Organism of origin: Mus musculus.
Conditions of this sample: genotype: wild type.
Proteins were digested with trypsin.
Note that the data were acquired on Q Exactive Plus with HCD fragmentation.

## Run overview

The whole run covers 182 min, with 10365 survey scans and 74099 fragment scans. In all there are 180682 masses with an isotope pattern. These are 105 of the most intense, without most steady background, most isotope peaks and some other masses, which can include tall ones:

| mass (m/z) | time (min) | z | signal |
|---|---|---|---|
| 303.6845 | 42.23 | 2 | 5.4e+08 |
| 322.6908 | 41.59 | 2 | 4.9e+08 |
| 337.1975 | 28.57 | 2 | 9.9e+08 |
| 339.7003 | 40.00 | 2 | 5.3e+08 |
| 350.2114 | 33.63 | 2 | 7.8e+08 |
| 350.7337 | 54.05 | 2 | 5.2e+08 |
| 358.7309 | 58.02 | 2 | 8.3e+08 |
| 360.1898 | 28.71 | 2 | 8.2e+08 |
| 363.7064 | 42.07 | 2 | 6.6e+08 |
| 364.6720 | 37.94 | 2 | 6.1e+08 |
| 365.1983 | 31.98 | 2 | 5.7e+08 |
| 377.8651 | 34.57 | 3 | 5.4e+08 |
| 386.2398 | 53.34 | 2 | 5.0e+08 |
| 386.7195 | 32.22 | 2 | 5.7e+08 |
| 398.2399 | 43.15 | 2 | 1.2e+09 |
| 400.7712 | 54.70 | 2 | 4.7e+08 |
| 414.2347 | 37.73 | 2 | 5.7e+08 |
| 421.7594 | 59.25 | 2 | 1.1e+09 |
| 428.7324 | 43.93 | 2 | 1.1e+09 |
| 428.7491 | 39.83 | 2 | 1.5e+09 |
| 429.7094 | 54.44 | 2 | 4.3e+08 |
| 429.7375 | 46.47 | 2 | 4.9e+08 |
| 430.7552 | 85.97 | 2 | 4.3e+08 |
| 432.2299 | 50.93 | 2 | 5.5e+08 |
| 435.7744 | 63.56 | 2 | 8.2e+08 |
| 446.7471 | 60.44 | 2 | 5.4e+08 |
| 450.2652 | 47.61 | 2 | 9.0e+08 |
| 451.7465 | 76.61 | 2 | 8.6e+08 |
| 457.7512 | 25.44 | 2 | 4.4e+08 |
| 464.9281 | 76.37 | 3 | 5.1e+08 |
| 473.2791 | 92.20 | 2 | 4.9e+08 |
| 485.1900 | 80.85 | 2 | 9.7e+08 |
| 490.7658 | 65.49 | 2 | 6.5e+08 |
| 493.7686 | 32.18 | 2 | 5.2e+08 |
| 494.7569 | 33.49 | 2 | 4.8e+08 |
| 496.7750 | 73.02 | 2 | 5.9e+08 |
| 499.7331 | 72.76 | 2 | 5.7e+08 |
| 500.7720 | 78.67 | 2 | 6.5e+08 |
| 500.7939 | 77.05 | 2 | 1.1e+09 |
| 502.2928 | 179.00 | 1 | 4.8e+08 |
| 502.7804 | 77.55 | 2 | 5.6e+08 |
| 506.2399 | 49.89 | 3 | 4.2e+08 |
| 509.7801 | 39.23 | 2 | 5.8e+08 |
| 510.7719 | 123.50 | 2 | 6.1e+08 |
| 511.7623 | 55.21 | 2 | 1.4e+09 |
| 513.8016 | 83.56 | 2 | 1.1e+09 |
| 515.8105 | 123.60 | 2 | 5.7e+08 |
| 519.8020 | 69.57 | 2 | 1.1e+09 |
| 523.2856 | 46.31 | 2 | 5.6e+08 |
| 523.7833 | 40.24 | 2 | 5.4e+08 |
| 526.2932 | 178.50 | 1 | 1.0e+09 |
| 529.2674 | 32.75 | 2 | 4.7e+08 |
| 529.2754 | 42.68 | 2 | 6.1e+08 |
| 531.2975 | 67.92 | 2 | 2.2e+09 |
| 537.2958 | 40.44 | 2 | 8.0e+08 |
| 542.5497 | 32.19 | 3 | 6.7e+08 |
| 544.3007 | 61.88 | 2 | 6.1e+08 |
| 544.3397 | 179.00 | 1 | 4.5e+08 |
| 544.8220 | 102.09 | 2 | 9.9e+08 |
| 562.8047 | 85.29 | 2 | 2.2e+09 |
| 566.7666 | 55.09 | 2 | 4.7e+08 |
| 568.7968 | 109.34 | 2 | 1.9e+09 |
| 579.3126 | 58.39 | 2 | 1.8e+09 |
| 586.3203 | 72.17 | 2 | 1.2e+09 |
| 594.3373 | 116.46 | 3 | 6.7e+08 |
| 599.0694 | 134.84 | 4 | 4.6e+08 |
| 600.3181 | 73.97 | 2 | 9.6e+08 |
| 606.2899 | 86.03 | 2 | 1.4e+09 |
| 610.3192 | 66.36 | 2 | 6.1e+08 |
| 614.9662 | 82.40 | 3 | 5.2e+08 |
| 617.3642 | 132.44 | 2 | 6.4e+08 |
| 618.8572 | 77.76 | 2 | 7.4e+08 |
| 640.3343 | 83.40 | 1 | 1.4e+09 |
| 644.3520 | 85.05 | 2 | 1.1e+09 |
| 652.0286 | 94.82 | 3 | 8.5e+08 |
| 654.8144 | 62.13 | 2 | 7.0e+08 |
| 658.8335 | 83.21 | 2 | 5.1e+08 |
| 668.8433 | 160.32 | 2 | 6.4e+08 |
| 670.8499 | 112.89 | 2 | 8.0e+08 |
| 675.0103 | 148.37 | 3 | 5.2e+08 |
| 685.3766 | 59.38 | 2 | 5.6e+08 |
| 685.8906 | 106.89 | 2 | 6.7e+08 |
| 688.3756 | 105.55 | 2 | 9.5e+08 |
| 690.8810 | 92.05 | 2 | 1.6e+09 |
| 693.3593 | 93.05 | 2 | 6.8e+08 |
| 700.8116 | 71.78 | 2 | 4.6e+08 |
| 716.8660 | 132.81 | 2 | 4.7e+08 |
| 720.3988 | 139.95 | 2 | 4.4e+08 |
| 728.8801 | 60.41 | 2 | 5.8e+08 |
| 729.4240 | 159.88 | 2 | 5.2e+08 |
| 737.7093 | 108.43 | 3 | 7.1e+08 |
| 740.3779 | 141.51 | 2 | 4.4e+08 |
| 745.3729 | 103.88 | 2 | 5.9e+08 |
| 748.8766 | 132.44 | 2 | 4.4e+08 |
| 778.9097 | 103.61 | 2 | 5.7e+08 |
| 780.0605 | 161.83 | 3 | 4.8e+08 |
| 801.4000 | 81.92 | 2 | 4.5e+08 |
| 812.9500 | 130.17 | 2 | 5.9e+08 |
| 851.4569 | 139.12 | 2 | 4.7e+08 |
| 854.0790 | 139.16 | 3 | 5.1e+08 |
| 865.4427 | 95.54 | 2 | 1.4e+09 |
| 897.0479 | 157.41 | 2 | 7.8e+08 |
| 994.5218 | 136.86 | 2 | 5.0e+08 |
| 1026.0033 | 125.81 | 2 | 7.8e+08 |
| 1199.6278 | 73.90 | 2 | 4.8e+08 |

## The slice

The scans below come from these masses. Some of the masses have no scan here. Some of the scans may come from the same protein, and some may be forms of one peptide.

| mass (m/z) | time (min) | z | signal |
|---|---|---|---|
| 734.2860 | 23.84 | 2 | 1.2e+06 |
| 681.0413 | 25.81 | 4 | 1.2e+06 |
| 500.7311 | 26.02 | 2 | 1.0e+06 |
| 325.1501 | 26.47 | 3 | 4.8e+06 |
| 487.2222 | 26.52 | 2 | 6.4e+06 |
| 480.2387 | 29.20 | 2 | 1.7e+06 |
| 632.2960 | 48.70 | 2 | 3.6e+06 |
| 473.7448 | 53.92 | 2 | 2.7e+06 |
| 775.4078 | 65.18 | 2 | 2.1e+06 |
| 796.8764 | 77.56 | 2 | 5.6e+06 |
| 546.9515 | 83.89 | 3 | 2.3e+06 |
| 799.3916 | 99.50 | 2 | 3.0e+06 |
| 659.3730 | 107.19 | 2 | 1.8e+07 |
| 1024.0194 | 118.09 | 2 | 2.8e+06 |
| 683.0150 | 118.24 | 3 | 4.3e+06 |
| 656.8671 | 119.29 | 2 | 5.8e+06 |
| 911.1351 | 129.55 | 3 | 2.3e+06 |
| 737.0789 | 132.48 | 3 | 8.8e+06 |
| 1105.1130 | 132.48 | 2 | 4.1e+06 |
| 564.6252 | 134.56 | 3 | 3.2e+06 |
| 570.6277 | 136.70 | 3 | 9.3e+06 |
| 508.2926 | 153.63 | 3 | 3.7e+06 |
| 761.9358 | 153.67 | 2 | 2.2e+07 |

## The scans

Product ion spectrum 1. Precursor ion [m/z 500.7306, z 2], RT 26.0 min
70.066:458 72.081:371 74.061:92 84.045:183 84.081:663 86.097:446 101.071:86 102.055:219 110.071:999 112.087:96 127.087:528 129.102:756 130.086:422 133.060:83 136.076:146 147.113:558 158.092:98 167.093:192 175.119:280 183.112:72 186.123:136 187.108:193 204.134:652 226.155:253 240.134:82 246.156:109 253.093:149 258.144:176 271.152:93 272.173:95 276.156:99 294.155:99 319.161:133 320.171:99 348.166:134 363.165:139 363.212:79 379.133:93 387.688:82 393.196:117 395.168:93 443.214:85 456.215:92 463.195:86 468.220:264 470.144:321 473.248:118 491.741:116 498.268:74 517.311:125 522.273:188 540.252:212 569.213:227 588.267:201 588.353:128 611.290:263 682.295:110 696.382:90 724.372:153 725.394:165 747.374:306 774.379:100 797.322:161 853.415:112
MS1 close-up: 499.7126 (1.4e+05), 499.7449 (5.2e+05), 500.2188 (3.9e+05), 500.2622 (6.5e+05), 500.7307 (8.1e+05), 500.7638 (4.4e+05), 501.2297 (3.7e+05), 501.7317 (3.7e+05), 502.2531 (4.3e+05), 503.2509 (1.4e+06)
ID: DC(+57.02)H(+57.02)VIDGK (likely, 75%); something unlisted (unlikely, 25%)
Protein: Tubulin polymerization-promoting protein (Tppp, Q7TQD2), if the peptide is right
Ion assignments: 110.071 immonium H; 129.102 y1-H2O; 84.081 immonium K-NH3; 204.134 y2; 147.113 y1; 86.097 immonium L/I; 130.086 y1-NH3; 72.081 immonium V; 470.144 b3; 569.213 b4; 187.108 y2-NH3; 725.394 y6; 797.322 b6; 186.123 y2-H2O; 319.161 y3; 682.295 b5; 443.214 y7^2

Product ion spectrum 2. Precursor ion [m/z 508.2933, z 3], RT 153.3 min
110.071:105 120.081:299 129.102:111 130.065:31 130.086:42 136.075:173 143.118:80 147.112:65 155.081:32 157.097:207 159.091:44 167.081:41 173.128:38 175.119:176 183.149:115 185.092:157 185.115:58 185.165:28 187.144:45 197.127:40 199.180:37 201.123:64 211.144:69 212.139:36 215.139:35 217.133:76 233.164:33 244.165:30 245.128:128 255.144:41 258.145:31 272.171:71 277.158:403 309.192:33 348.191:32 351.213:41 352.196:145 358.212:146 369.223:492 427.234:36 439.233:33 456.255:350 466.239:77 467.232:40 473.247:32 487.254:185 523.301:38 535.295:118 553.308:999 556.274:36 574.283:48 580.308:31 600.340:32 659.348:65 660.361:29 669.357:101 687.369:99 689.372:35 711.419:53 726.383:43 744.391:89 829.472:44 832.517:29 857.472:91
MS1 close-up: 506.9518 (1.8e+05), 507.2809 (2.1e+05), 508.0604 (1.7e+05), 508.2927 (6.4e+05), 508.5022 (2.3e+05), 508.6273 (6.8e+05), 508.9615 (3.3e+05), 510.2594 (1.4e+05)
ID: IPFLESLGLPSPPR (confident, 98%)
Protein: Anion exchange protein (Slc4a4, E9Q8N8)
Ion assignments: 553.308 y5; 369.223 y3; 277.158 y5^2; 456.255 y4; 120.081 immonium F; 157.097 internal-PS-CO; 487.254 internal-PFLE; 175.119 y1; 185.092 internal-PS; 358.212 b3; 352.196 y3-NH3; 245.128 internal-PF; 535.295 y5-H2O; 183.149 a2; 669.357 b6-H2O; 687.369 b6; 857.472 b8; 217.133 internal-PF-CO; 272.171 y2; 211.144 b2; 201.123 internal-SL; 185.115 y3^2; 574.283 internal-PFLES; 351.213 y3-H2O; 167.081 internal-PS-H2O; 255.144 y2-NH3; 173.128 internal-SL-CO; 439.233 y4-NH3; 600.340 b5; 258.145 internal-SLG

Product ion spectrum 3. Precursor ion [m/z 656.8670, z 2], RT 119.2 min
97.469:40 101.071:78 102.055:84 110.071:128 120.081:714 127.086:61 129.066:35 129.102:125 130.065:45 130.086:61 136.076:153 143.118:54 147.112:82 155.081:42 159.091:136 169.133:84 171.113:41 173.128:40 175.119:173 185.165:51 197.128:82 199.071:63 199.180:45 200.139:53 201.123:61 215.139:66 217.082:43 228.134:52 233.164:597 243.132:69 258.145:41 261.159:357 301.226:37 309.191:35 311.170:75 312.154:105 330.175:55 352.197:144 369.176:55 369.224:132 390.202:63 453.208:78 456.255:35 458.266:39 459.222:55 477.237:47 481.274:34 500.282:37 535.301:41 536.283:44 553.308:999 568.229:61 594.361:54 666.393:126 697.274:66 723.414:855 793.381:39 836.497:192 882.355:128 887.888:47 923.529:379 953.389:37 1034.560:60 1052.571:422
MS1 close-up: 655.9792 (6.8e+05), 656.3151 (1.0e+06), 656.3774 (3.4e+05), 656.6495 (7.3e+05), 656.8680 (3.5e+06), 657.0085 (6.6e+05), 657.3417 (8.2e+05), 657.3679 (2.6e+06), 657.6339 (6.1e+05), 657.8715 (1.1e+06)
Relative to scan 2, the neutral mass is about 210.14 Da lighter. Shared peaks include that scan's y1, y3, y4 and y5. Shifted by that mass: that scan's b5 to 390.202 (b3 here), b6 to 477.237 (b4 here).
ID: FLESLGLPSPPR (confident, 99%)
Protein: Anion exchange protein (Slc4a4, E9Q8N8)
Ion assignments: 553.308 y5; 723.414 y7; 120.081 immonium F; 233.164 a2; 1052.571 y10; 923.529 y9; 261.159 b2; 836.497 y8; 175.119 y1; 352.197 y3-NH3; 369.224 y3; 666.393 y6; 102.055 immonium E; 243.132 internal-LE; 215.139 internal-LE-CO; 199.071 internal-ES-H2O; 390.202 b3; 201.123 internal-SL; 1034.560 y10-H2O; 459.222 b4-H2O; 143.118 internal-LG-CO; 477.237 b4; 536.283 y5-NH3; 217.082 internal-ES; 258.145 internal-SLG; 535.301 y5-H2O; 171.113 internal-LG; 173.128 internal-SL-CO; 456.255 y4

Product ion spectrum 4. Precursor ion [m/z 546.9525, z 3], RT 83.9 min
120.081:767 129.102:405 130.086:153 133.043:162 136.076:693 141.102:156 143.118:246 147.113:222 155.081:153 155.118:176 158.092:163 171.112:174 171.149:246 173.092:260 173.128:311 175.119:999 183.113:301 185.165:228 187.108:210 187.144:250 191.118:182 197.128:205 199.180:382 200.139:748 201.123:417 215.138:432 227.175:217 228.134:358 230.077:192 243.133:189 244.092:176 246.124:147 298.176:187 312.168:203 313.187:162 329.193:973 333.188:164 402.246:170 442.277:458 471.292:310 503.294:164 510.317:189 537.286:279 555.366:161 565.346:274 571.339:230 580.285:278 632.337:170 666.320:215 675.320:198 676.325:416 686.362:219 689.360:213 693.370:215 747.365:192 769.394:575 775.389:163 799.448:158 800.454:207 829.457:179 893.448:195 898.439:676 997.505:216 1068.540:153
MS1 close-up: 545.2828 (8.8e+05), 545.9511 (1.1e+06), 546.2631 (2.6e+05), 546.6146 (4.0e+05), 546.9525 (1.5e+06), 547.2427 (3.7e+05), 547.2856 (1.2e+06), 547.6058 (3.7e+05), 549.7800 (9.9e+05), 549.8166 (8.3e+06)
ID: NLELTAVEGSDVHVR (confident, 99%)
Protein: Enoyl-[acyl-carrier-protein] reductase, mitochondrial (Mecr, Q9DCS3)
Ion assignments: 175.119 y1; 200.139 a2; 898.439 y8; 769.394 y7; 228.134 b2; 997.505 y9; 510.317 y4; 158.092 y1-NH3; 1068.540 y10

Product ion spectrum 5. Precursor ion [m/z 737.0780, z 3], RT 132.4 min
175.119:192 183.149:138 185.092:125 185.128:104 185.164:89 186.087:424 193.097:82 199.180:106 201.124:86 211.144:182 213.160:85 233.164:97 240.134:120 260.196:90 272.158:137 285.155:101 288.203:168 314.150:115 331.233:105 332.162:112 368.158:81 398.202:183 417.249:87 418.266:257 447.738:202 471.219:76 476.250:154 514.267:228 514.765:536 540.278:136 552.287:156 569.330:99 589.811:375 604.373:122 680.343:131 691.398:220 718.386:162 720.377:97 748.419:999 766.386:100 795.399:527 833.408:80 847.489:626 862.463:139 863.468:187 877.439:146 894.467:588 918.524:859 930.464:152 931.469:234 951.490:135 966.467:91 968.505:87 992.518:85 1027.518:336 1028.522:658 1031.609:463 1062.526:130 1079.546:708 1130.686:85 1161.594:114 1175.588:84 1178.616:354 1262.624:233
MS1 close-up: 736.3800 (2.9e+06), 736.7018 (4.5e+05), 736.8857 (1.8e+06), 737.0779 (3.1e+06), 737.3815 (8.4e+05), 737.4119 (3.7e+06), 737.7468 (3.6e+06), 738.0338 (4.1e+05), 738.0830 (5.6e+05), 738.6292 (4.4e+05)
ID: LPAVGGNEGVGQVIAVGSSVSALK (probable, 95%)
Protein: Enoyl-[acyl-carrier-protein] reductase, mitochondrial (Mecr, Q9DCS3)
Ion assignments: 748.419 y8; 918.524 y10; 1079.546 b12; 847.489 y9; 894.467 b10; 795.399 b9; 1031.609 y11; 186.087 internal-GQ; 1178.616 b13; 418.266 y4; 691.398 y7; 211.144 b2; 877.439 b10-NH3; 183.149 a2; 272.158 internal-SAL; 951.490 b11; 1062.526 b12-NH3; 1161.594 b13-NH3; 331.233 y3; 185.128 internal-IA; 285.155 internal-VGQ; 260.196 y2; 185.164 internal-VI-CO; 201.124 y4-NH3^2; 213.160 internal-VI; 1130.686 y12

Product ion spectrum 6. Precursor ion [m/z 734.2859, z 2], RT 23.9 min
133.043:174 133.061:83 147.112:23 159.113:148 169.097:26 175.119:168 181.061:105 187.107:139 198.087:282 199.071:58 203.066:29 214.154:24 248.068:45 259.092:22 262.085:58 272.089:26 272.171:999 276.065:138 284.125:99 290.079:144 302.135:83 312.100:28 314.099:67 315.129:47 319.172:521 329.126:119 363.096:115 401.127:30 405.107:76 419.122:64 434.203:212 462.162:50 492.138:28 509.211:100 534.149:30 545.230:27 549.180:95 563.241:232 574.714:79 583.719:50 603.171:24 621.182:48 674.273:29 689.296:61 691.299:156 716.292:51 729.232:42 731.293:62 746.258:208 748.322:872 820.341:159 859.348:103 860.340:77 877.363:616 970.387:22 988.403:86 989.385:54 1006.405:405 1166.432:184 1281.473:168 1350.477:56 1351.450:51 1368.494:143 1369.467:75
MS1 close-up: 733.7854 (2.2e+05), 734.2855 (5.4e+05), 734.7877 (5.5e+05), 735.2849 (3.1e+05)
ID: VSDC(+57.02)EEGQEDGSR (confident, 99%)
Protein: Gene model 561, (NCBI) (Smim26, Q3V460)
Ion assignments: 748.322 y7; 877.363 y8; 319.172 y3; 1006.405 y9; 563.241 y5; 434.203 y4; 1166.432 y10; 133.043 immonium C(cam); 175.119 y1; 1281.473 y11; 691.299 y6; 159.113 a2; 290.079 internal-C(+57.02)E; 1368.494 y12; 187.107 b2; 276.065 internal-DC(+57.02); 363.096 internal-SDC(+57.02); 859.348 y8-H2O; 284.125 b3-H2O; 988.403 y9-H2O; 302.135 b3; 574.714 y10-H2O^2; 860.340 y8-NH3; 405.107 internal-DC(+57.02)E; 419.122 internal-C(+57.02)EE; 731.293 y7-NH3; 262.085 internal-C(+57.02)E-CO; 1350.477 y12-H2O; 989.385 y9-NH3; 462.162 b4; 583.719 y10^2; 315.129 internal-EGQ; 248.068 internal-DC(+57.02)-CO; 534.149 internal-DC(+57.02)EE; 203.066 internal-SD; 674.273 y6-NH3; 492.138 internal-SDC(+57.02)E; 545.230 y5-H2O; 169.097 b2-H2O; 259.092 internal-EE

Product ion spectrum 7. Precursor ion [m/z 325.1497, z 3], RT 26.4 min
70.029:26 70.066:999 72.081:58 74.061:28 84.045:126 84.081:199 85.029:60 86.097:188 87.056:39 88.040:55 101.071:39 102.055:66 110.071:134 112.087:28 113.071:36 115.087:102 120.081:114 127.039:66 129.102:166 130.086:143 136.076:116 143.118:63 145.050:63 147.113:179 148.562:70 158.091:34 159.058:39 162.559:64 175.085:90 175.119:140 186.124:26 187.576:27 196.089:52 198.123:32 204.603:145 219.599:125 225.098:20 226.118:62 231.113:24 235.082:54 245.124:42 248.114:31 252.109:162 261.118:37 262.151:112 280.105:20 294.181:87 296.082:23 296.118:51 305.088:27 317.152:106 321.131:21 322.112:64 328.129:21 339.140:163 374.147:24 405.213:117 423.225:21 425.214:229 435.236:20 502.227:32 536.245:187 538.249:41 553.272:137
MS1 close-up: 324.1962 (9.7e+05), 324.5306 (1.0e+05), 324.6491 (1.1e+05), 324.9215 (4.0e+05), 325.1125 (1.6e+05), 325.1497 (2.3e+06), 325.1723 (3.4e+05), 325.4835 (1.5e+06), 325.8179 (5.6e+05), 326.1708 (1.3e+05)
ID: NHSPDEFK (confident, 99%)
Protein: Enoyl-[acyl-carrier-protein] reductase, mitochondrial (Mecr, Q9DCS3)
Ion assignments: 70.066 immonium P; 84.081 immonium K-NH3; 147.113 y1; 129.102 y1-H2O; 339.140 b3; 252.109 b2; 130.086 y1-NH3; 110.071 immonium H; 84.045 immonium E-H2O; 405.213 y3-H2O; 120.081 immonium F; 294.181 y2; 102.055 immonium E; 322.112 b3-NH3; 88.040 immonium D; 235.082 b2-NH3; 538.249 y4; 87.056 a1; 261.118 y4-NH3^2; 74.061 y1^2; 423.225 y3; 321.131 b3-H2O; 225.098 internal-HS

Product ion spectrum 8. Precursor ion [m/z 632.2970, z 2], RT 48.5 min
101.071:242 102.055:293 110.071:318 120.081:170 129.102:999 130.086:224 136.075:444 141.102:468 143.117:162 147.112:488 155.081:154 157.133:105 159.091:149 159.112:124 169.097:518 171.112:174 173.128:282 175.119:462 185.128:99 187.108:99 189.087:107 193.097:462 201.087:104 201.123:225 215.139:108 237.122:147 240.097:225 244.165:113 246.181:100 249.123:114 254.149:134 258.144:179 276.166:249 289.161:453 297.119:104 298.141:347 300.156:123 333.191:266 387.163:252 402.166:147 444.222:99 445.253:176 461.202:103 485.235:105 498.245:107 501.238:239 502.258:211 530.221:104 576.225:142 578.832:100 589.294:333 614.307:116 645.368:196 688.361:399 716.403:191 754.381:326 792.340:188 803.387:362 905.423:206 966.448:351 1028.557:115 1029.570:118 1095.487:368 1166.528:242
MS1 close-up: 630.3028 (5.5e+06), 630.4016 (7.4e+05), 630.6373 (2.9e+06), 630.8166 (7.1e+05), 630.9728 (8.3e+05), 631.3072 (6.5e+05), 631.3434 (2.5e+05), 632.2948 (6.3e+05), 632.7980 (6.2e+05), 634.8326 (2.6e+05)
ID: PAEYDVSPETR (confident, 99%)
Protein: NADH dehydrogenase [ubiquinone] 1 beta subcomplex subunit 4 (Ndufb4, Q9CQC7)
Ion assignments: 169.097 b2; 141.102 a2; 175.119 y1; 136.075 immonium Y; 688.361 y6; 1095.487 y9; 803.387 y7; 966.448 y8; 298.141 b3; 589.294 y5; 102.055 immonium E; 276.166 y2; 1166.528 y10; 502.258 y4; 576.225 b5; 485.235 y4-NH3; 461.202 b4

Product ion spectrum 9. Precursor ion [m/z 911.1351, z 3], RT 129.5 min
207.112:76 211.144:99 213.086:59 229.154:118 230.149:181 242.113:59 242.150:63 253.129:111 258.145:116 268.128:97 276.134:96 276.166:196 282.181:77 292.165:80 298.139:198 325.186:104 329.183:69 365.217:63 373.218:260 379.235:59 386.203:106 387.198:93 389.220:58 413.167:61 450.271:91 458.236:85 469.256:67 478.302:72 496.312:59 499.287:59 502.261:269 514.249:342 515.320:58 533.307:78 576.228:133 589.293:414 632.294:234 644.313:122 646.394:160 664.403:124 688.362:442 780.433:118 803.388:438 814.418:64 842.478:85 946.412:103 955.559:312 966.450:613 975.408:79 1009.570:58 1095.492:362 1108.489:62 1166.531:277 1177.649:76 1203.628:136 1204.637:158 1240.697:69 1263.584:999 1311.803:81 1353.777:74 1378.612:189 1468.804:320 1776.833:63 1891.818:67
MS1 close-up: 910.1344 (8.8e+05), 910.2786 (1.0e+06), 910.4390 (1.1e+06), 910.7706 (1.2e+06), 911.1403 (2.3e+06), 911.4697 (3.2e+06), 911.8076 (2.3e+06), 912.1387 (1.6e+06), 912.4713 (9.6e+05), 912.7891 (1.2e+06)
Compared with scan 8, the neutral mass is about 1467.80 Da heavier. Recurring here: scan 8's y2, y4, y5, y6, y7, y8, y9 and y10.
ID: YKPAPLATLPSTLDPAEYDVSPETR (confident, 99%)
Protein: NADH dehydrogenase [ubiquinone] 1 beta subcomplex subunit 4 (Ndufb4, Q9CQC7)
Ion assignments: 1263.584 y11; 966.450 y8; 688.362 y6; 803.388 y7; 589.293 y5; 1095.492 y9; 514.249 internal-PSTLD; 1468.804 b14; 955.559 b9; 1166.531 y10; 502.261 y4; 632.294 y11^2; 298.139 internal-PAE; 276.166 y2; 1378.612 y12; 576.228 internal-PAEYD; 211.144 internal-PL; 387.198 y3-H2O; 450.271 internal-PAPLA; 842.478 b8; 292.165 b2; 282.181 internal-APL; 1353.777 b13; 1240.697 b12; 1776.833 y16; 413.167 internal-DPAE; 379.235 internal-PAPL; 213.086 internal-DP; 496.312 internal-PLATL; 389.220 b3

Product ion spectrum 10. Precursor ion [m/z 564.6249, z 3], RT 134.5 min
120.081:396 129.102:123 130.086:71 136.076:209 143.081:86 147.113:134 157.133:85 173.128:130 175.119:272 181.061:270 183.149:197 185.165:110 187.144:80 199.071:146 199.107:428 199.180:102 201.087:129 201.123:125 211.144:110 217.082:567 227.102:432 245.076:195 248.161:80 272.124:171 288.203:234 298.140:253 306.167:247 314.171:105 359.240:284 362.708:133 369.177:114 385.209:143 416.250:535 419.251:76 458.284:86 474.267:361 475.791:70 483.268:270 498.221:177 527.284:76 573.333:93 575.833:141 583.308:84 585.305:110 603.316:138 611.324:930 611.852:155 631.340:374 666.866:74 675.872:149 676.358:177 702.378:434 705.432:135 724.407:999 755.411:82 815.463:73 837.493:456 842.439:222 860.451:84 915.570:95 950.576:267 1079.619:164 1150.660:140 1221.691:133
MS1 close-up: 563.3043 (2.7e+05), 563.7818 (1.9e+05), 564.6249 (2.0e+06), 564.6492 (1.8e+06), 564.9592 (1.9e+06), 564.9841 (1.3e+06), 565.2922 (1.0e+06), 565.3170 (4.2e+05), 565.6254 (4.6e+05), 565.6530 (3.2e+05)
ID: DEPEAAELILHDALR (confident, 99%)
Protein: Tetratricopeptide repeat protein 19, mitochondrial (Ttc19, Q8CC21)
Ion assignments: 724.407 y6; 611.324 y5; 217.082 a2; 837.493 y7; 227.102 internal-EP; 199.107 internal-EP-CO; 474.267 y4; 359.240 y3; 175.119 y1; 483.268 y13^3; 950.576 y8; 298.140 internal-PEA; 306.167 y5^2; 288.203 y2; 245.076 b2; 498.221 internal-PEAAE; 272.124 internal-EAA; 1079.619 y9; 675.872 y12^2; 385.209 internal-AAEL; 575.833 y10^2; 1150.660 y10; 1221.691 y11; 362.708 y6^2; 201.087 internal-EA; 369.177 internal-PEAA; 314.171 internal-AEL; 143.081 internal-AA; 419.251 y7^2; 666.866 y12-H2O^2; 475.791 y8^2

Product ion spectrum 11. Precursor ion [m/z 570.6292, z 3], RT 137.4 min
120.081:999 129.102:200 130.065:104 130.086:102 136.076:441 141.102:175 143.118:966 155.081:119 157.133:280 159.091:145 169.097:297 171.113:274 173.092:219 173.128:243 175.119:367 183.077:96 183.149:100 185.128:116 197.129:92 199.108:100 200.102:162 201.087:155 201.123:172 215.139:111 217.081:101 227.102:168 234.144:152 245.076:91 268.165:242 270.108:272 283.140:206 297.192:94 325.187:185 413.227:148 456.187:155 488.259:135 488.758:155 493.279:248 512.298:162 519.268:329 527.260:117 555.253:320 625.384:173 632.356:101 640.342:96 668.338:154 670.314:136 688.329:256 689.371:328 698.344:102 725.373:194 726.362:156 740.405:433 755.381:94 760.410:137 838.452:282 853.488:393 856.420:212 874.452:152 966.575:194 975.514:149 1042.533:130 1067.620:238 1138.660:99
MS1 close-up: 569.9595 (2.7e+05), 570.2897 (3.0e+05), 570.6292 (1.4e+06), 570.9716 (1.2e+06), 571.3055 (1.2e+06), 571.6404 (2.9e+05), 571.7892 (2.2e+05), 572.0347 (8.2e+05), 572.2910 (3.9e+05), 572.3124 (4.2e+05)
ID: PGDWVIPANAGLGTWR (confident, 99%)
Protein: Enoyl-[acyl-carrier-protein] reductase, mitochondrial (Mecr, Q9DCS3)
Ion assignments: 175.119 y1; 519.268 y4; 689.371 y6; 555.253 b5; 270.108 b3; 283.140 internal-PAN; 456.187 b4; 668.338 b6; 874.452 y8; 159.091 immonium W; 760.410 y7; 1042.533 y10; 155.081 b2; 527.260 a5; 632.356 y5; 640.342 a6

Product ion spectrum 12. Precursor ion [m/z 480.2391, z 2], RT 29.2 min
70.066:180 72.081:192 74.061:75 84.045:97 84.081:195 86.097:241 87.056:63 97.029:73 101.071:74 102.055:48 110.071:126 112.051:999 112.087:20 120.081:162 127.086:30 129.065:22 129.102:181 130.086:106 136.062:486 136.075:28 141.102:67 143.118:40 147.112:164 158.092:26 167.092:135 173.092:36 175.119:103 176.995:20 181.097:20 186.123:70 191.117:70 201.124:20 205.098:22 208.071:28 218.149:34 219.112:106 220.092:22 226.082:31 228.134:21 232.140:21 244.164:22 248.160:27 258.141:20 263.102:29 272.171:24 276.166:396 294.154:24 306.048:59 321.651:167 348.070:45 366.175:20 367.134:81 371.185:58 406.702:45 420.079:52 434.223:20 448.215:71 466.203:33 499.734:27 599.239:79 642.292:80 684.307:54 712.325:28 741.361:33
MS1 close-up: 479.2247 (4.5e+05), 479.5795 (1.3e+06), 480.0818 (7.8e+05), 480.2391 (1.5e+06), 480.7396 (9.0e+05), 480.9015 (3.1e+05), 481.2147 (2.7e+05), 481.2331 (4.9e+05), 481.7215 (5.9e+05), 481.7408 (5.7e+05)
ID: FAVH(+57.02)GDTR (likely, 75%); something unlisted (unlikely, 25%)
Protein: Tubulin polymerization-promoting protein (Tppp, Q7TQD2), if the peptide is right
Ion assignments: 276.166 y2; 72.081 immonium V; 321.651 y5^2; 120.081 immonium F; 110.071 immonium H; 219.112 b2; 175.119 y1; 367.134 internal-H(+57.02)GD; 642.292 y5; 74.061 immonium T; 448.215 y4; 191.117 a2; 371.185 y6^2; 684.307 b6; 406.702 y7^2; 466.203 internal-VH(+57.02)GD; 741.361 y6; 158.092 y1-NH3; 112.087 immonium R-NH3

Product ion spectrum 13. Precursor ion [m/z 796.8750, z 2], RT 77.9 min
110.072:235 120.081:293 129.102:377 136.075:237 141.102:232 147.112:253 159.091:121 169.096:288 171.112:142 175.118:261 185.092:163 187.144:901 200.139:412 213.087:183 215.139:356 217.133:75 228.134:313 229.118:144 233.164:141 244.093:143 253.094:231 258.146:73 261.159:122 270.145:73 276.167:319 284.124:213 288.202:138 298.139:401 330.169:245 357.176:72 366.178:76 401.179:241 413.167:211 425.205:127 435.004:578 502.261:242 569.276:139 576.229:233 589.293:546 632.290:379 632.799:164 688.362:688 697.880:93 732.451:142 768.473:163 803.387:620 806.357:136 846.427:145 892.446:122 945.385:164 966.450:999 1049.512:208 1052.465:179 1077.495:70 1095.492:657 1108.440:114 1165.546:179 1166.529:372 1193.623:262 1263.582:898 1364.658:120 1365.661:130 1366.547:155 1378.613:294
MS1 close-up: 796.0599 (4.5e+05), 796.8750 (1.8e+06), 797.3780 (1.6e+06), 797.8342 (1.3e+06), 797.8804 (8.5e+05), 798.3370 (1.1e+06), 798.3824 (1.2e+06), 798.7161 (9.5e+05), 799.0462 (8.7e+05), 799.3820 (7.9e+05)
Compared with scan 8, the neutral mass is about 329.16 Da heavier. Recurring here: that scan's y2, y4, y5, y6, y7, y8, y9 and y10.
ID: TLDPAEYDVSPETR (confident, 99%)
Protein: NADH dehydrogenase [ubiquinone] 1 beta subcomplex subunit 4 (Ndufb4, Q9CQC7)
Ion assignments: 966.450 y8; 187.144 a2; 1263.582 y11; 688.362 y6; 1095.492 y9; 803.387 y7; 589.293 y5; 298.139 internal-PAE; 632.290 y11^2; 1166.529 y10; 215.139 b2; 276.167 y2; 1378.613 y12; 169.096 internal-PA; 175.118 y1; 330.169 b3; 502.261 y4; 136.075 immonium Y; 576.229 internal-PAEYD; 141.102 internal-PA-CO; 284.124 internal-DPA; 413.167 internal-DPAE; 213.087 internal-DP; 185.092 internal-SP; 229.118 internal-LD

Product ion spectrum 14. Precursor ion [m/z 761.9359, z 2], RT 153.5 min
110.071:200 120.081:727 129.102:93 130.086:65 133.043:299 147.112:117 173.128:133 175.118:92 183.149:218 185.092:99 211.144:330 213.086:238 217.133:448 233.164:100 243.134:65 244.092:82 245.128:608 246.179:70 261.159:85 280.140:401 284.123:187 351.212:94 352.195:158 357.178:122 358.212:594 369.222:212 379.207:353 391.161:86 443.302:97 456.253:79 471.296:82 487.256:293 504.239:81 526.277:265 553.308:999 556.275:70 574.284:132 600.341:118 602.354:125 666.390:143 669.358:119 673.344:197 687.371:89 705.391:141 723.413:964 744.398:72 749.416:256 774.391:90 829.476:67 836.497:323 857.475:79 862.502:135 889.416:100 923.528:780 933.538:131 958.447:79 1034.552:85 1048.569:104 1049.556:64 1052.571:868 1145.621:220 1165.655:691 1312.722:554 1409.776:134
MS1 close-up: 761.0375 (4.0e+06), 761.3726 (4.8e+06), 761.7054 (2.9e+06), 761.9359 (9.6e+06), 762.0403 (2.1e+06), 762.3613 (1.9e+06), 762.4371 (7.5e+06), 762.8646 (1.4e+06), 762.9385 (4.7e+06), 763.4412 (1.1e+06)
The same neutral mass as scan 2, at another charge and at about the same time. The peaks in common include that scan's b3, b5, b6, b8, y1, y3, y4 and y5.
ID: IPFLESLGLPSPPR (confident, 99%)
Protein: Anion exchange protein (Slc4a4, E9Q8N8)
Ion assignments: 553.308 y5; 723.413 y7; 1052.571 y10; 923.528 y9; 120.081 immonium F; 1165.655 y11; 245.128 internal-PF; 358.212 b3; 1312.722 y12; 217.133 internal-PF-CO; 211.144 b2; 836.497 y8; 487.256 internal-PFLE; 183.149 a2; 369.222 y3; 352.195 y3-NH3; 666.390 y6; 705.391 y13^2; 1409.776 y13; 574.284 internal-PFLES; 669.358 b6-H2O; 600.341 b5; 233.164 internal-FL-CO; 185.092 internal-PS; 443.302 a4; 351.212 y3-H2O; 175.118 y1; 687.371 b6; 261.159 internal-FL; 1034.552 y10-H2O; 471.296 b4; 456.253 y4; 857.475 b8; 829.476 a8; 243.134 internal-LE
Probable second peptide in the scan: AAHVFFTDSC(+57.02)PDALFNELVK, 3+, precursor 761.04. Ions: 147.112 y1; 246.179 y2; 280.140 b3; 379.207 b4; 526.277 b5; 602.354 y5; 673.344 b6; 749.416 y6; 774.391 b7; 862.502 y7; 889.416 b8; 933.538 y8; 1048.569 y9; 1145.621 y10

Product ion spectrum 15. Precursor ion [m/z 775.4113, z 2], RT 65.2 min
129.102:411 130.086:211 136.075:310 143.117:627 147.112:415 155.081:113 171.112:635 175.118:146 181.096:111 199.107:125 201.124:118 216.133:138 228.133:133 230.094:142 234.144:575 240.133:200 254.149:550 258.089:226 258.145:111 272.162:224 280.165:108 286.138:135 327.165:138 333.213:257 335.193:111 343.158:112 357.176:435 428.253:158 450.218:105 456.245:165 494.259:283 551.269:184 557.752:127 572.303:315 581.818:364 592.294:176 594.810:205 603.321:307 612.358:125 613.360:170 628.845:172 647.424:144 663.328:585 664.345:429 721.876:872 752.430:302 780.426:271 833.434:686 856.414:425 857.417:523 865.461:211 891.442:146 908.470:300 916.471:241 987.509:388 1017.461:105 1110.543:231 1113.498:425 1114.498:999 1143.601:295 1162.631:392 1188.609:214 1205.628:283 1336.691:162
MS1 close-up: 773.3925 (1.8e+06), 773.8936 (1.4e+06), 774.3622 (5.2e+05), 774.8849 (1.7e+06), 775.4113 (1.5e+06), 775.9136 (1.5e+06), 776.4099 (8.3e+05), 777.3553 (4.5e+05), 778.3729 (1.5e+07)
ID: AVSSPTVSR(+0.98)LTDTSK (probable, 90%)
Protein: Tubulin polymerization-promoting protein (Tppp, Q7TQD2)
Ion assignments: 171.112 b2; 143.117 a2; 234.144 y2; 664.345 y6; 147.112 y1; 129.102 y1-H2O; 603.321 y11^2; 908.470 y8; 1205.628 y11; 1188.609 y11-NH3; 130.086 y1-NH3; 594.810 y11-NH3^2; 240.133 b3-H2O; 551.269 y5; 891.442 y8-NH3; 216.133 y2-H2O; 327.165 b4-H2O; 286.138 internal-SPT; 258.145 b3; 335.193 y3; 450.218 y4

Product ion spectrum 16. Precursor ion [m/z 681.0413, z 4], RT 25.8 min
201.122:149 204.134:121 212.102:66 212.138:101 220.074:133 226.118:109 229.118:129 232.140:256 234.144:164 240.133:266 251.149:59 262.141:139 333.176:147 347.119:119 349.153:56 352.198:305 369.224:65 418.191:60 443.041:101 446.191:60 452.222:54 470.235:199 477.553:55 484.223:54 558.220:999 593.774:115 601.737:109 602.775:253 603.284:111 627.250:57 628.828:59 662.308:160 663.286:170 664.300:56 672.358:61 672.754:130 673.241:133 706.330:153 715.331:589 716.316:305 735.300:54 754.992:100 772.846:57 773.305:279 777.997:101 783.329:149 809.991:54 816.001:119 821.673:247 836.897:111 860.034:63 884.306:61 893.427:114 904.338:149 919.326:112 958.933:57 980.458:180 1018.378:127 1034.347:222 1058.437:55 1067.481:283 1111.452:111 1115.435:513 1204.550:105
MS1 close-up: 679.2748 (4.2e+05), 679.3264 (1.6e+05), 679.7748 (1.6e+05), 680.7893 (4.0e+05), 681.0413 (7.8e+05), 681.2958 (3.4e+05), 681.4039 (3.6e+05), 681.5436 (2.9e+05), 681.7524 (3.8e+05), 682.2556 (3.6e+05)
ID: GSLDSDNDDEKDPQHSSNATHHADK via the M+1 peak (confident, 98%)
Protein: Anion exchange protein (Slc4a4, E9Q8N8)
Ion assignments: 715.331 y13^2; 1067.481 y10; 240.133 b3-H2O; 602.775 y11^2; 821.673 y22^3; 470.235 y4; 980.458 y9; 706.330 y13-H2O^2; 783.329 y21^3; 333.176 y3; 262.141 y2; 593.774 y11-H2O^2; 893.427 y8; 919.326 b9; 836.897 y15^2; 1204.550 y11; 958.933 y17^2; 772.846 y14^2; 452.222 y4-H2O

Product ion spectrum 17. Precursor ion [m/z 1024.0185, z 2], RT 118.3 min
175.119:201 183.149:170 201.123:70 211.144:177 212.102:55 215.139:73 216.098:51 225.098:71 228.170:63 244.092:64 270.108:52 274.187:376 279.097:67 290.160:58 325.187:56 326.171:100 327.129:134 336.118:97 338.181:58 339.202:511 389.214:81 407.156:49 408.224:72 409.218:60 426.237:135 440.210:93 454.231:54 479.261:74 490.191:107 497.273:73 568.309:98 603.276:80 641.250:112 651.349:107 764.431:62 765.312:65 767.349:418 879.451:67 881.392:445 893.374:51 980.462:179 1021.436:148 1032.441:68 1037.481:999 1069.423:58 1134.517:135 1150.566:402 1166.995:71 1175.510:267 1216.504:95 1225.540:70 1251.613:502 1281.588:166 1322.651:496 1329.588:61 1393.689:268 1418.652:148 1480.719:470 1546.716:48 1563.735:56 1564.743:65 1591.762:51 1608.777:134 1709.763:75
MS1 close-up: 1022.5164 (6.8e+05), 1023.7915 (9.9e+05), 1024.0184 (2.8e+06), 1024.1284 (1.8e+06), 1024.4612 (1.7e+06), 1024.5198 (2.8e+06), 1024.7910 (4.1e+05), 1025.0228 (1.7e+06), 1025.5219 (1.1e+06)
ID: DIPLQSAATLGVNPC(+57.02)TAYR (confident, 99%)
Protein: Enoyl-[acyl-carrier-protein] reductase, mitochondrial (Mecr, Q9DCS3)
Ion assignments: 1037.481 y9; 339.202 internal-PLQ; 1251.613 y11; 1322.651 y12; 1480.719 y14; 881.392 y7; 767.349 y6; 1150.566 y10; 1393.689 y13; 175.119 y1; 980.462 y8; 211.144 internal-IP; 183.149 internal-IP-CO; 426.237 internal-PLQS; 1608.777 y15; 326.171 b3; 568.309 internal-PLQSAA; 497.273 internal-PLQSA; 215.139 internal-TL; 201.123 a2; 879.451 b9-H2O; 409.218 y3; 338.181 y2; 212.102 internal-NP; 216.098 internal-QS; 1591.762 y15-NH3
Probable second peptide in the scan: YDGATIVPGDQGADYQHFIQQC(+57.02)TDDVR, 3+, precursor 1023.79. Ions: 274.187 y2; 279.097 b2; 336.118 b3; 389.214 y3; 407.156 b4; 893.374 y7; 1021.436 y8; 1134.517 y9; 1281.588 y10; 1418.652 y11; 1709.763 y13

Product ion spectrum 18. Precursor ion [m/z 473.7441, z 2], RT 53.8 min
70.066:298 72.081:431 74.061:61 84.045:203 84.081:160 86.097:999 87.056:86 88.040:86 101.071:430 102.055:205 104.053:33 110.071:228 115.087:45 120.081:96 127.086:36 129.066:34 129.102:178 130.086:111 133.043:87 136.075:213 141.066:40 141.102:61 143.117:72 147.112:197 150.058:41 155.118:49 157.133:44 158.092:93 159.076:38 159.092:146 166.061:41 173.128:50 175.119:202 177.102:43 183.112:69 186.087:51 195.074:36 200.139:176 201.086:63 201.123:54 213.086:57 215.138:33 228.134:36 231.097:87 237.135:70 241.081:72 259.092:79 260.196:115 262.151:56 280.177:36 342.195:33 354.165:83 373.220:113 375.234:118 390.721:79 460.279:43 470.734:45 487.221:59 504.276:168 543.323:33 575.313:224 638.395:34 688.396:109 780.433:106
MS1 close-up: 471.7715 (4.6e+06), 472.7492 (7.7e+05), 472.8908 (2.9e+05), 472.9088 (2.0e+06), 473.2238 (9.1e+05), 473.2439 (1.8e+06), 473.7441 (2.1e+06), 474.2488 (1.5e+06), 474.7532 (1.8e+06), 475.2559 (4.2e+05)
ID: EELAELSR (confident, 99%)
Protein: Tetratricopeptide repeat protein 19, mitochondrial (Ttc19, Q8CC21)
Ion assignments: 86.097 immonium L/I; 575.313 y5; 102.055 a1; 84.045 immonium E-H2O; 175.119 y1; 504.276 y4; 375.234 y3; 688.396 y6; 158.092 y1-NH3; 231.097 a2; 354.165 b3-H2O; 259.092 b2; 241.081 b2-H2O; 262.151 y2

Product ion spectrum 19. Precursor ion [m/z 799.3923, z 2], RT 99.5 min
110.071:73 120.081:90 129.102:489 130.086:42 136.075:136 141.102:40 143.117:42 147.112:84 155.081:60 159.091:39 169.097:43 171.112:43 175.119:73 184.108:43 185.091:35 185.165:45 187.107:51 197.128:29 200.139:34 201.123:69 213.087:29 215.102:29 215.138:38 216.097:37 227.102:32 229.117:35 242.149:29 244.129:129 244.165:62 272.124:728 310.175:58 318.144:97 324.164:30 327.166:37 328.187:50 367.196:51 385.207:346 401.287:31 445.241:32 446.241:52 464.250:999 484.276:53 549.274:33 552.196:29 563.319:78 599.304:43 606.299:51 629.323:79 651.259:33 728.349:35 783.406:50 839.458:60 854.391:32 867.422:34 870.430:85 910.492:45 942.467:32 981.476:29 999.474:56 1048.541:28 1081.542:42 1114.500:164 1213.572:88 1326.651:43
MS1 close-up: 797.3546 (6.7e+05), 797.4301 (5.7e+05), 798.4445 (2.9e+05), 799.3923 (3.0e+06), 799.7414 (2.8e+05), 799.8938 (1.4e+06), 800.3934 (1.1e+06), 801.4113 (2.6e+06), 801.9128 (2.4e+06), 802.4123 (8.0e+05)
ID: (+57.02)-VDLVDESGYVPGYK (likely, 70%); something unlisted (unlikely, 30%)
Protein: Tubulin polymerization-promoting protein (Tppp, Q7TQD2), if the peptide is right
Ion assignments: 464.250 y4; 272.124 b2; 129.102 a1; 385.207 b3; 1114.500 y10; 136.075 immonium Y; 244.129 a2; 318.144 internal-PGY; 1213.572 y11; 870.430 y8; 147.112 y1; 563.319 y5; 201.123 internal-DL-CO; 155.081 internal-PG; 310.175 y2; 999.474 y9; 484.276 b4; 446.241 y4-H2O; 367.196 y3; 187.107 internal-VD-CO; 328.187 internal-DLV; 783.406 y7; 1326.651 y12; 599.304 b5; 130.086 y1-NH3; 229.117 internal-DL; 728.349 b6; 854.391 b8-H2O; 197.128 internal-VP; 215.102 internal-VD; 981.476 y9-H2O

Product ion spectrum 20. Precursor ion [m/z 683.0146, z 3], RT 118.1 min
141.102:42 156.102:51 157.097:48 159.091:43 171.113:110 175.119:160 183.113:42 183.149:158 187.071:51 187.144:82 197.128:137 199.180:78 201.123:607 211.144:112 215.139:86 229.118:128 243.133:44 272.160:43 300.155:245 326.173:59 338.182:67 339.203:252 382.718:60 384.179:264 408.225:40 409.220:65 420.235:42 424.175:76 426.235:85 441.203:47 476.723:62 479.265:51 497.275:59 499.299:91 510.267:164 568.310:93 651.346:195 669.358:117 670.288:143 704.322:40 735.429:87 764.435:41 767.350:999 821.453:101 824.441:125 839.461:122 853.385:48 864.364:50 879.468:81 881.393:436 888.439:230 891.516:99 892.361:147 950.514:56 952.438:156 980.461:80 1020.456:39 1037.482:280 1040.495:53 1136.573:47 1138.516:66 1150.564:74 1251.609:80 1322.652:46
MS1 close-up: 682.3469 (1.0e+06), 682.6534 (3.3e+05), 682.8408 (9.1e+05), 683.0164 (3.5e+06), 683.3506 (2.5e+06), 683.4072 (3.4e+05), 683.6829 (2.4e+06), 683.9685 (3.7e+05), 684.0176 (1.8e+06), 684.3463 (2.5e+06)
Same neutral mass as scan 17, at another charge and at about the same time. Shared peaks include scan 17's y3, y6, y7, y8, y9, y10, y11 and y12.
ID: DIPLQSAATLGVNPC(+57.02)TAYR (confident, 99%)
Protein: Enoyl-[acyl-carrier-protein] reductase, mitochondrial (Mecr, Q9DCS3)
Ion assignments: 767.350 y6; 201.123 a2; 881.393 y7; 1037.482 y9; 384.179 y6^2; 339.203 internal-PLQ; 510.267 y4; 175.119 y1; 183.149 internal-IP-CO; 197.128 internal-TL-H2O; 229.118 b2; 211.144 internal-IP; 171.113 internal-LG; 568.310 internal-PLQSAA; 215.139 internal-TL; 426.235 internal-PLQS; 187.144 internal-TL-CO; 1251.609 y11; 980.461 y8; 1150.564 y10; 338.182 y2; 409.220 y3; 497.275 internal-PLQSA; 326.173 b3; 864.364 y7-NH3; 157.097 internal-GV; 441.203 y7^2; 1322.652 y12; 272.160 internal-TLG; 1020.456 y9-NH3

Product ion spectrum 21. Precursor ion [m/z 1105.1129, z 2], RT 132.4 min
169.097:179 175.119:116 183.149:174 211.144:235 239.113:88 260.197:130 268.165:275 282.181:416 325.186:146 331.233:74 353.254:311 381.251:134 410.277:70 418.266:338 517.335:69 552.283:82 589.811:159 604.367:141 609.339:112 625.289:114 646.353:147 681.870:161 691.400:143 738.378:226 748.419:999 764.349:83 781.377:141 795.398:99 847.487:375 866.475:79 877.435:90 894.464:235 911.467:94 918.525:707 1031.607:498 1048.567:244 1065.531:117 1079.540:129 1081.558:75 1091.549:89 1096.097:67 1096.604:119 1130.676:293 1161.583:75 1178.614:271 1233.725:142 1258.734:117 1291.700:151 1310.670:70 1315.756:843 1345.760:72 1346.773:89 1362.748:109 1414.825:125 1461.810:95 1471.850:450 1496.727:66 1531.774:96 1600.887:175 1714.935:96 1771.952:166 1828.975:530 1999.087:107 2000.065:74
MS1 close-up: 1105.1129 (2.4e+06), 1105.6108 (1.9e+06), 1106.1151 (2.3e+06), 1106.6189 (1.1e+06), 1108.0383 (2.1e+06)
The same neutral mass as scan 5, at another charge and at about the same time. Shared peaks include scan 5's y3, y4, y7, y8, y9, y10, y11 and y12.
ID: LPAVGGNEGVGQVIAVGSSVSALK (confident, 99%)
Protein: Enoyl-[acyl-carrier-protein] reductase, mitochondrial (Mecr, Q9DCS3)
Ion assignments: 748.419 y8; 1315.756 y14; 918.525 y10; 1828.975 y20; 1031.607 y11; 1471.850 y16; 282.181 b3; 847.487 y9; 418.266 y4; 353.254 a4; 1130.676 y12; 268.165 internal-PAV; 1178.614 b13; 1048.567 y23^2; 211.144 b2; 894.464 b10; 738.378 b8; 169.097 internal-PA; 1600.887 y17; 183.149 a2; 1771.952 y19; 1291.700 b14; 325.186 internal-PAVG; 691.400 y7; 604.367 y6; 381.251 b4; 260.197 y2; 1079.540 b12; 1414.825 y15; 1096.604 parent-NH3^2; 1258.734 y13; 609.339 b7; 1362.748 b15; 1999.087 y22; 795.398 b9; 1714.935 y18; 1461.810 b16; 877.435 b10-NH3; 866.475 a10; 1161.583 b13-NH3; 331.233 y3; 517.335 y5; 1096.097 parent-H2O^2

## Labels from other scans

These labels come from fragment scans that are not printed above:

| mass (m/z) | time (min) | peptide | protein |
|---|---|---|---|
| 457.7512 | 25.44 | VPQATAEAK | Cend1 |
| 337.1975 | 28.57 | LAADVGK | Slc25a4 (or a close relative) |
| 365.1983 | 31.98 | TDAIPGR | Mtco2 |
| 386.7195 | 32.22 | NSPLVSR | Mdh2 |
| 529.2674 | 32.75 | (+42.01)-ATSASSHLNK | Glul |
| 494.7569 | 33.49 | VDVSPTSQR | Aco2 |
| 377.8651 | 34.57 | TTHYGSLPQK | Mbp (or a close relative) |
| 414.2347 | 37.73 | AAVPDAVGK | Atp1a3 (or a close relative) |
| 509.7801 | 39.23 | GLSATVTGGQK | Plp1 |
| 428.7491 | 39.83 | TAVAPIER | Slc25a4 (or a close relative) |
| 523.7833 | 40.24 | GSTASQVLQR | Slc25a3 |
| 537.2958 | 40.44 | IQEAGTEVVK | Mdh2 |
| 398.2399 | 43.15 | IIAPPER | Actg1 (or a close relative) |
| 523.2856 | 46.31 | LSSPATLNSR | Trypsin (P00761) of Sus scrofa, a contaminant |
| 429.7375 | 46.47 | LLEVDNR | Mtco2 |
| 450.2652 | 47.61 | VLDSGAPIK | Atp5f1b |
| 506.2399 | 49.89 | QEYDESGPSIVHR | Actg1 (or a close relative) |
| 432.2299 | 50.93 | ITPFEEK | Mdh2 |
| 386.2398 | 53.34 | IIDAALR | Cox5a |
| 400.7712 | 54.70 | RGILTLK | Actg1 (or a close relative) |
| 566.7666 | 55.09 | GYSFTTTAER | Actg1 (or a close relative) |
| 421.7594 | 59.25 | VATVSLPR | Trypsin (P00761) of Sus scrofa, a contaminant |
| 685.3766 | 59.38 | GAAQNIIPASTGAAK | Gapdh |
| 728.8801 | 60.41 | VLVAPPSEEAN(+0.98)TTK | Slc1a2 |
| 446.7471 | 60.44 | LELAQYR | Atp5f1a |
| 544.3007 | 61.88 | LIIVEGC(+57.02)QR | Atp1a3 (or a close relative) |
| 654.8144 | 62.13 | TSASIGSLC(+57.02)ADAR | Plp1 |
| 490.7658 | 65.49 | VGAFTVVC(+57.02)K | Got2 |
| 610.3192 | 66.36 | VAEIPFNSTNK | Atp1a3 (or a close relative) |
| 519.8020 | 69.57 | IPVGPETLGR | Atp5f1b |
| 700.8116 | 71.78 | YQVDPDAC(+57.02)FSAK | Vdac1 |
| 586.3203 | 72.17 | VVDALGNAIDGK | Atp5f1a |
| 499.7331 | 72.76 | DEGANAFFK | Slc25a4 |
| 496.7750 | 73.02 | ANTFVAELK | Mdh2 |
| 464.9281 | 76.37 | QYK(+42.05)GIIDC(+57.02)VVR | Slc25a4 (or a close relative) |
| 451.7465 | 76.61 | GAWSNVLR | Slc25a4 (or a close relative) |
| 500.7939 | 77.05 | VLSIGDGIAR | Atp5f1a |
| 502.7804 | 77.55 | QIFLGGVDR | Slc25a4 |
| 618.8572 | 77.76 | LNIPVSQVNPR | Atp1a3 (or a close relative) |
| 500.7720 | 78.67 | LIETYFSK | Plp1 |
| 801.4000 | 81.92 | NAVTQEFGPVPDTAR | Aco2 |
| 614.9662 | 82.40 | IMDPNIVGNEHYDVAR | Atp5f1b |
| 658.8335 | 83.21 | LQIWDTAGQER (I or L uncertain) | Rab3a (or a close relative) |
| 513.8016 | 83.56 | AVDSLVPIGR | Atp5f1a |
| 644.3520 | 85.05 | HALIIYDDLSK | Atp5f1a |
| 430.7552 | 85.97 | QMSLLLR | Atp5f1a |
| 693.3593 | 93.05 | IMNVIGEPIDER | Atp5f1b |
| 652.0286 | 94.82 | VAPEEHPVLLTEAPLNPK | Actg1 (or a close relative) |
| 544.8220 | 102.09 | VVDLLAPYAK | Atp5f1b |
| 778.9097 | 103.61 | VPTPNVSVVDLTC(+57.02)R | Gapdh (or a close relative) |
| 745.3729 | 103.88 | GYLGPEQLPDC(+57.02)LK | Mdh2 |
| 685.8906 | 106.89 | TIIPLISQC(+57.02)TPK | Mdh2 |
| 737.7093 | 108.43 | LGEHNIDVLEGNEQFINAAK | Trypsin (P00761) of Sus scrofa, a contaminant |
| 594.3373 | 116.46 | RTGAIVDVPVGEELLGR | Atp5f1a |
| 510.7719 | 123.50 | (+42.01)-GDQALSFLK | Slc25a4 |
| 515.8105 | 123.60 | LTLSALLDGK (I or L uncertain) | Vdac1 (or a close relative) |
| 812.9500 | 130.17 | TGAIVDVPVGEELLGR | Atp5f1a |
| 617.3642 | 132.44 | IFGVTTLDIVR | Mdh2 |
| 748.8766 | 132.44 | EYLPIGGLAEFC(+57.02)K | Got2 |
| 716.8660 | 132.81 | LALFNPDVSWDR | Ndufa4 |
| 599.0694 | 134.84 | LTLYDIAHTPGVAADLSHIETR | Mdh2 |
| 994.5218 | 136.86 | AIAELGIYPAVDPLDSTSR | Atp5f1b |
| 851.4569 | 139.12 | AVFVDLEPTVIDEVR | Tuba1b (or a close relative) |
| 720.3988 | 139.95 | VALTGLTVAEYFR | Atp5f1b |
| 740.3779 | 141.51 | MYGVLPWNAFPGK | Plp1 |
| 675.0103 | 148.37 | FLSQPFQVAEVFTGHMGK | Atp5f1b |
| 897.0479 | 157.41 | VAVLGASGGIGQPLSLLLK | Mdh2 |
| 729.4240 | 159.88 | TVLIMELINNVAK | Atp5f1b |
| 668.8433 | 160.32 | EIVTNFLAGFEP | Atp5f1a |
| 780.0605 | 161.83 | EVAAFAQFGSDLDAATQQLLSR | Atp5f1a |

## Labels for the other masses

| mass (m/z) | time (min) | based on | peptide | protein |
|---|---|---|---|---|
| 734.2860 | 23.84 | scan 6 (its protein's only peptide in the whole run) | VSDC(+57.02)EEGQEDGSR | Smim26 (rests on one peptide) |
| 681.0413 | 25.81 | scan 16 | GSLDSDNDDEKDPQHSSNATHHADK via the M+1 peak | Slc4a4 |
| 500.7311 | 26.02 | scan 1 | DC(+57.02)H(+57.02)VIDGK (uncertain) | Tppp, if the peptide is right |
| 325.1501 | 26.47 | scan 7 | NHSPDEFK | Mecr |
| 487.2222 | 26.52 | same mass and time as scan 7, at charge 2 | NHSPDEFK | Mecr |
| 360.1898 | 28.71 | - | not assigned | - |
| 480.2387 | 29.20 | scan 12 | FAVH(+57.02)GDTR (uncertain) | Tppp, if the peptide is right |
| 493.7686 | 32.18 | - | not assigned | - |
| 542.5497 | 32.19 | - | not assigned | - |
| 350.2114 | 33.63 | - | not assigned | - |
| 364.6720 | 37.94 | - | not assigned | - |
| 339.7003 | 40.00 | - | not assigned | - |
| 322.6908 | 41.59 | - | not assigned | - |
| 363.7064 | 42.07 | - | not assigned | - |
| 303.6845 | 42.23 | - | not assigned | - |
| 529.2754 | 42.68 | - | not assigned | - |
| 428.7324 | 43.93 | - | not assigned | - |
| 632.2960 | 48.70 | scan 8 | PAEYDVSPETR | Ndufb4 |
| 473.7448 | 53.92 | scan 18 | EELAELSR | Ttc19 |
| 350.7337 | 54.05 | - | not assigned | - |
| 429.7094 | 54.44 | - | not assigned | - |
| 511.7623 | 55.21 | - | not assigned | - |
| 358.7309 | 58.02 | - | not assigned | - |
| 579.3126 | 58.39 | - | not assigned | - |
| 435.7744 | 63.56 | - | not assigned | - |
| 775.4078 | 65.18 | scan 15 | AVSSPTVSR(+0.98)LTDTSK | Tppp |
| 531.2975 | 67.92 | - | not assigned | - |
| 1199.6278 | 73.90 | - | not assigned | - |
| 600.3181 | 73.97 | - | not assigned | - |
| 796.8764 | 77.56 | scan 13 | TLDPAEYDVSPETR | Ndufb4 |
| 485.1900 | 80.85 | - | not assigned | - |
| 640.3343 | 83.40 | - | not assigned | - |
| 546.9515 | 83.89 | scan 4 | NLELTAVEGSDVHVR | Mecr |
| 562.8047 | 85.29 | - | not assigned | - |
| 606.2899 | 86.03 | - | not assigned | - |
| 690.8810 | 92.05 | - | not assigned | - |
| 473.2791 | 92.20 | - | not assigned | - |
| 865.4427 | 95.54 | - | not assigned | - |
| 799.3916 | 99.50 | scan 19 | (+57.02)-VDLVDESGYVPGYK (uncertain) | Tppp, if the peptide is right |
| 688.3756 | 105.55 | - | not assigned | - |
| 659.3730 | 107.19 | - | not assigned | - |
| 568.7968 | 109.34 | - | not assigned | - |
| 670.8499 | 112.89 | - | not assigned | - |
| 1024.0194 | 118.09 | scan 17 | DIPLQSAATLGVNPC(+57.02)TAYR | Mecr |
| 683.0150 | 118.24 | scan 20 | DIPLQSAATLGVNPC(+57.02)TAYR | Mecr |
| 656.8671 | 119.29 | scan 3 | FLESLGLPSPPR | Slc4a4 |
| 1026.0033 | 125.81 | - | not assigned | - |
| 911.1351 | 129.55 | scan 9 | YKPAPLATLPSTLDPAEYDVSPETR | Ndufb4 |
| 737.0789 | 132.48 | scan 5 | LPAVGGNEGVGQVIAVGSSVSALK | Mecr |
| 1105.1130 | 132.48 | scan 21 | LPAVGGNEGVGQVIAVGSSVSALK | Mecr |
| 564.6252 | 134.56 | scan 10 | DEPEAAELILHDALR | Ttc19 |
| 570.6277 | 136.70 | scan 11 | PGDWVIPANAGLGTWR | Mecr |
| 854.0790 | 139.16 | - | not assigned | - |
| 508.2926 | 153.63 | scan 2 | IPFLESLGLPSPPR | Slc4a4 |
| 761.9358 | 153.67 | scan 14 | IPFLESLGLPSPPR | Slc4a4 |
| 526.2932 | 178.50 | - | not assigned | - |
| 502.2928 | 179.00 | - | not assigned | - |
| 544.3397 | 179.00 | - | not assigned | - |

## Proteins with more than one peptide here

- Scans 2, 3, 14 and 16: 3 peptides of Anion exchange protein (Slc4a4, E9Q8N8). These scans cover residues 1025-1063 of its 1094 residues.
- Scans 4, 5, 7, 11, 17, 20 and 21: 5 peptides of Enoyl-[acyl-carrier-protein] reductase, mitochondrial (Mecr, Q9DCS3). These scans cover residues 62-76, 100-139, 155-173 and 318-325 of its 373 residues.
- Scans 8, 9 and 13: 3 peptides of NADH dehydrogenase [ubiquinone] 1 beta subcomplex subunit 4 (Ndufb4, Q9CQC7). These scans cover residues 6-30 of its 129 residues.
- Scans 10 and 18: 2 peptides of Tetratricopeptide repeat protein 19, mitochondrial (Ttc19, Q8CC21). These scans cover residues 101-115 and 352-359 of its 365 residues.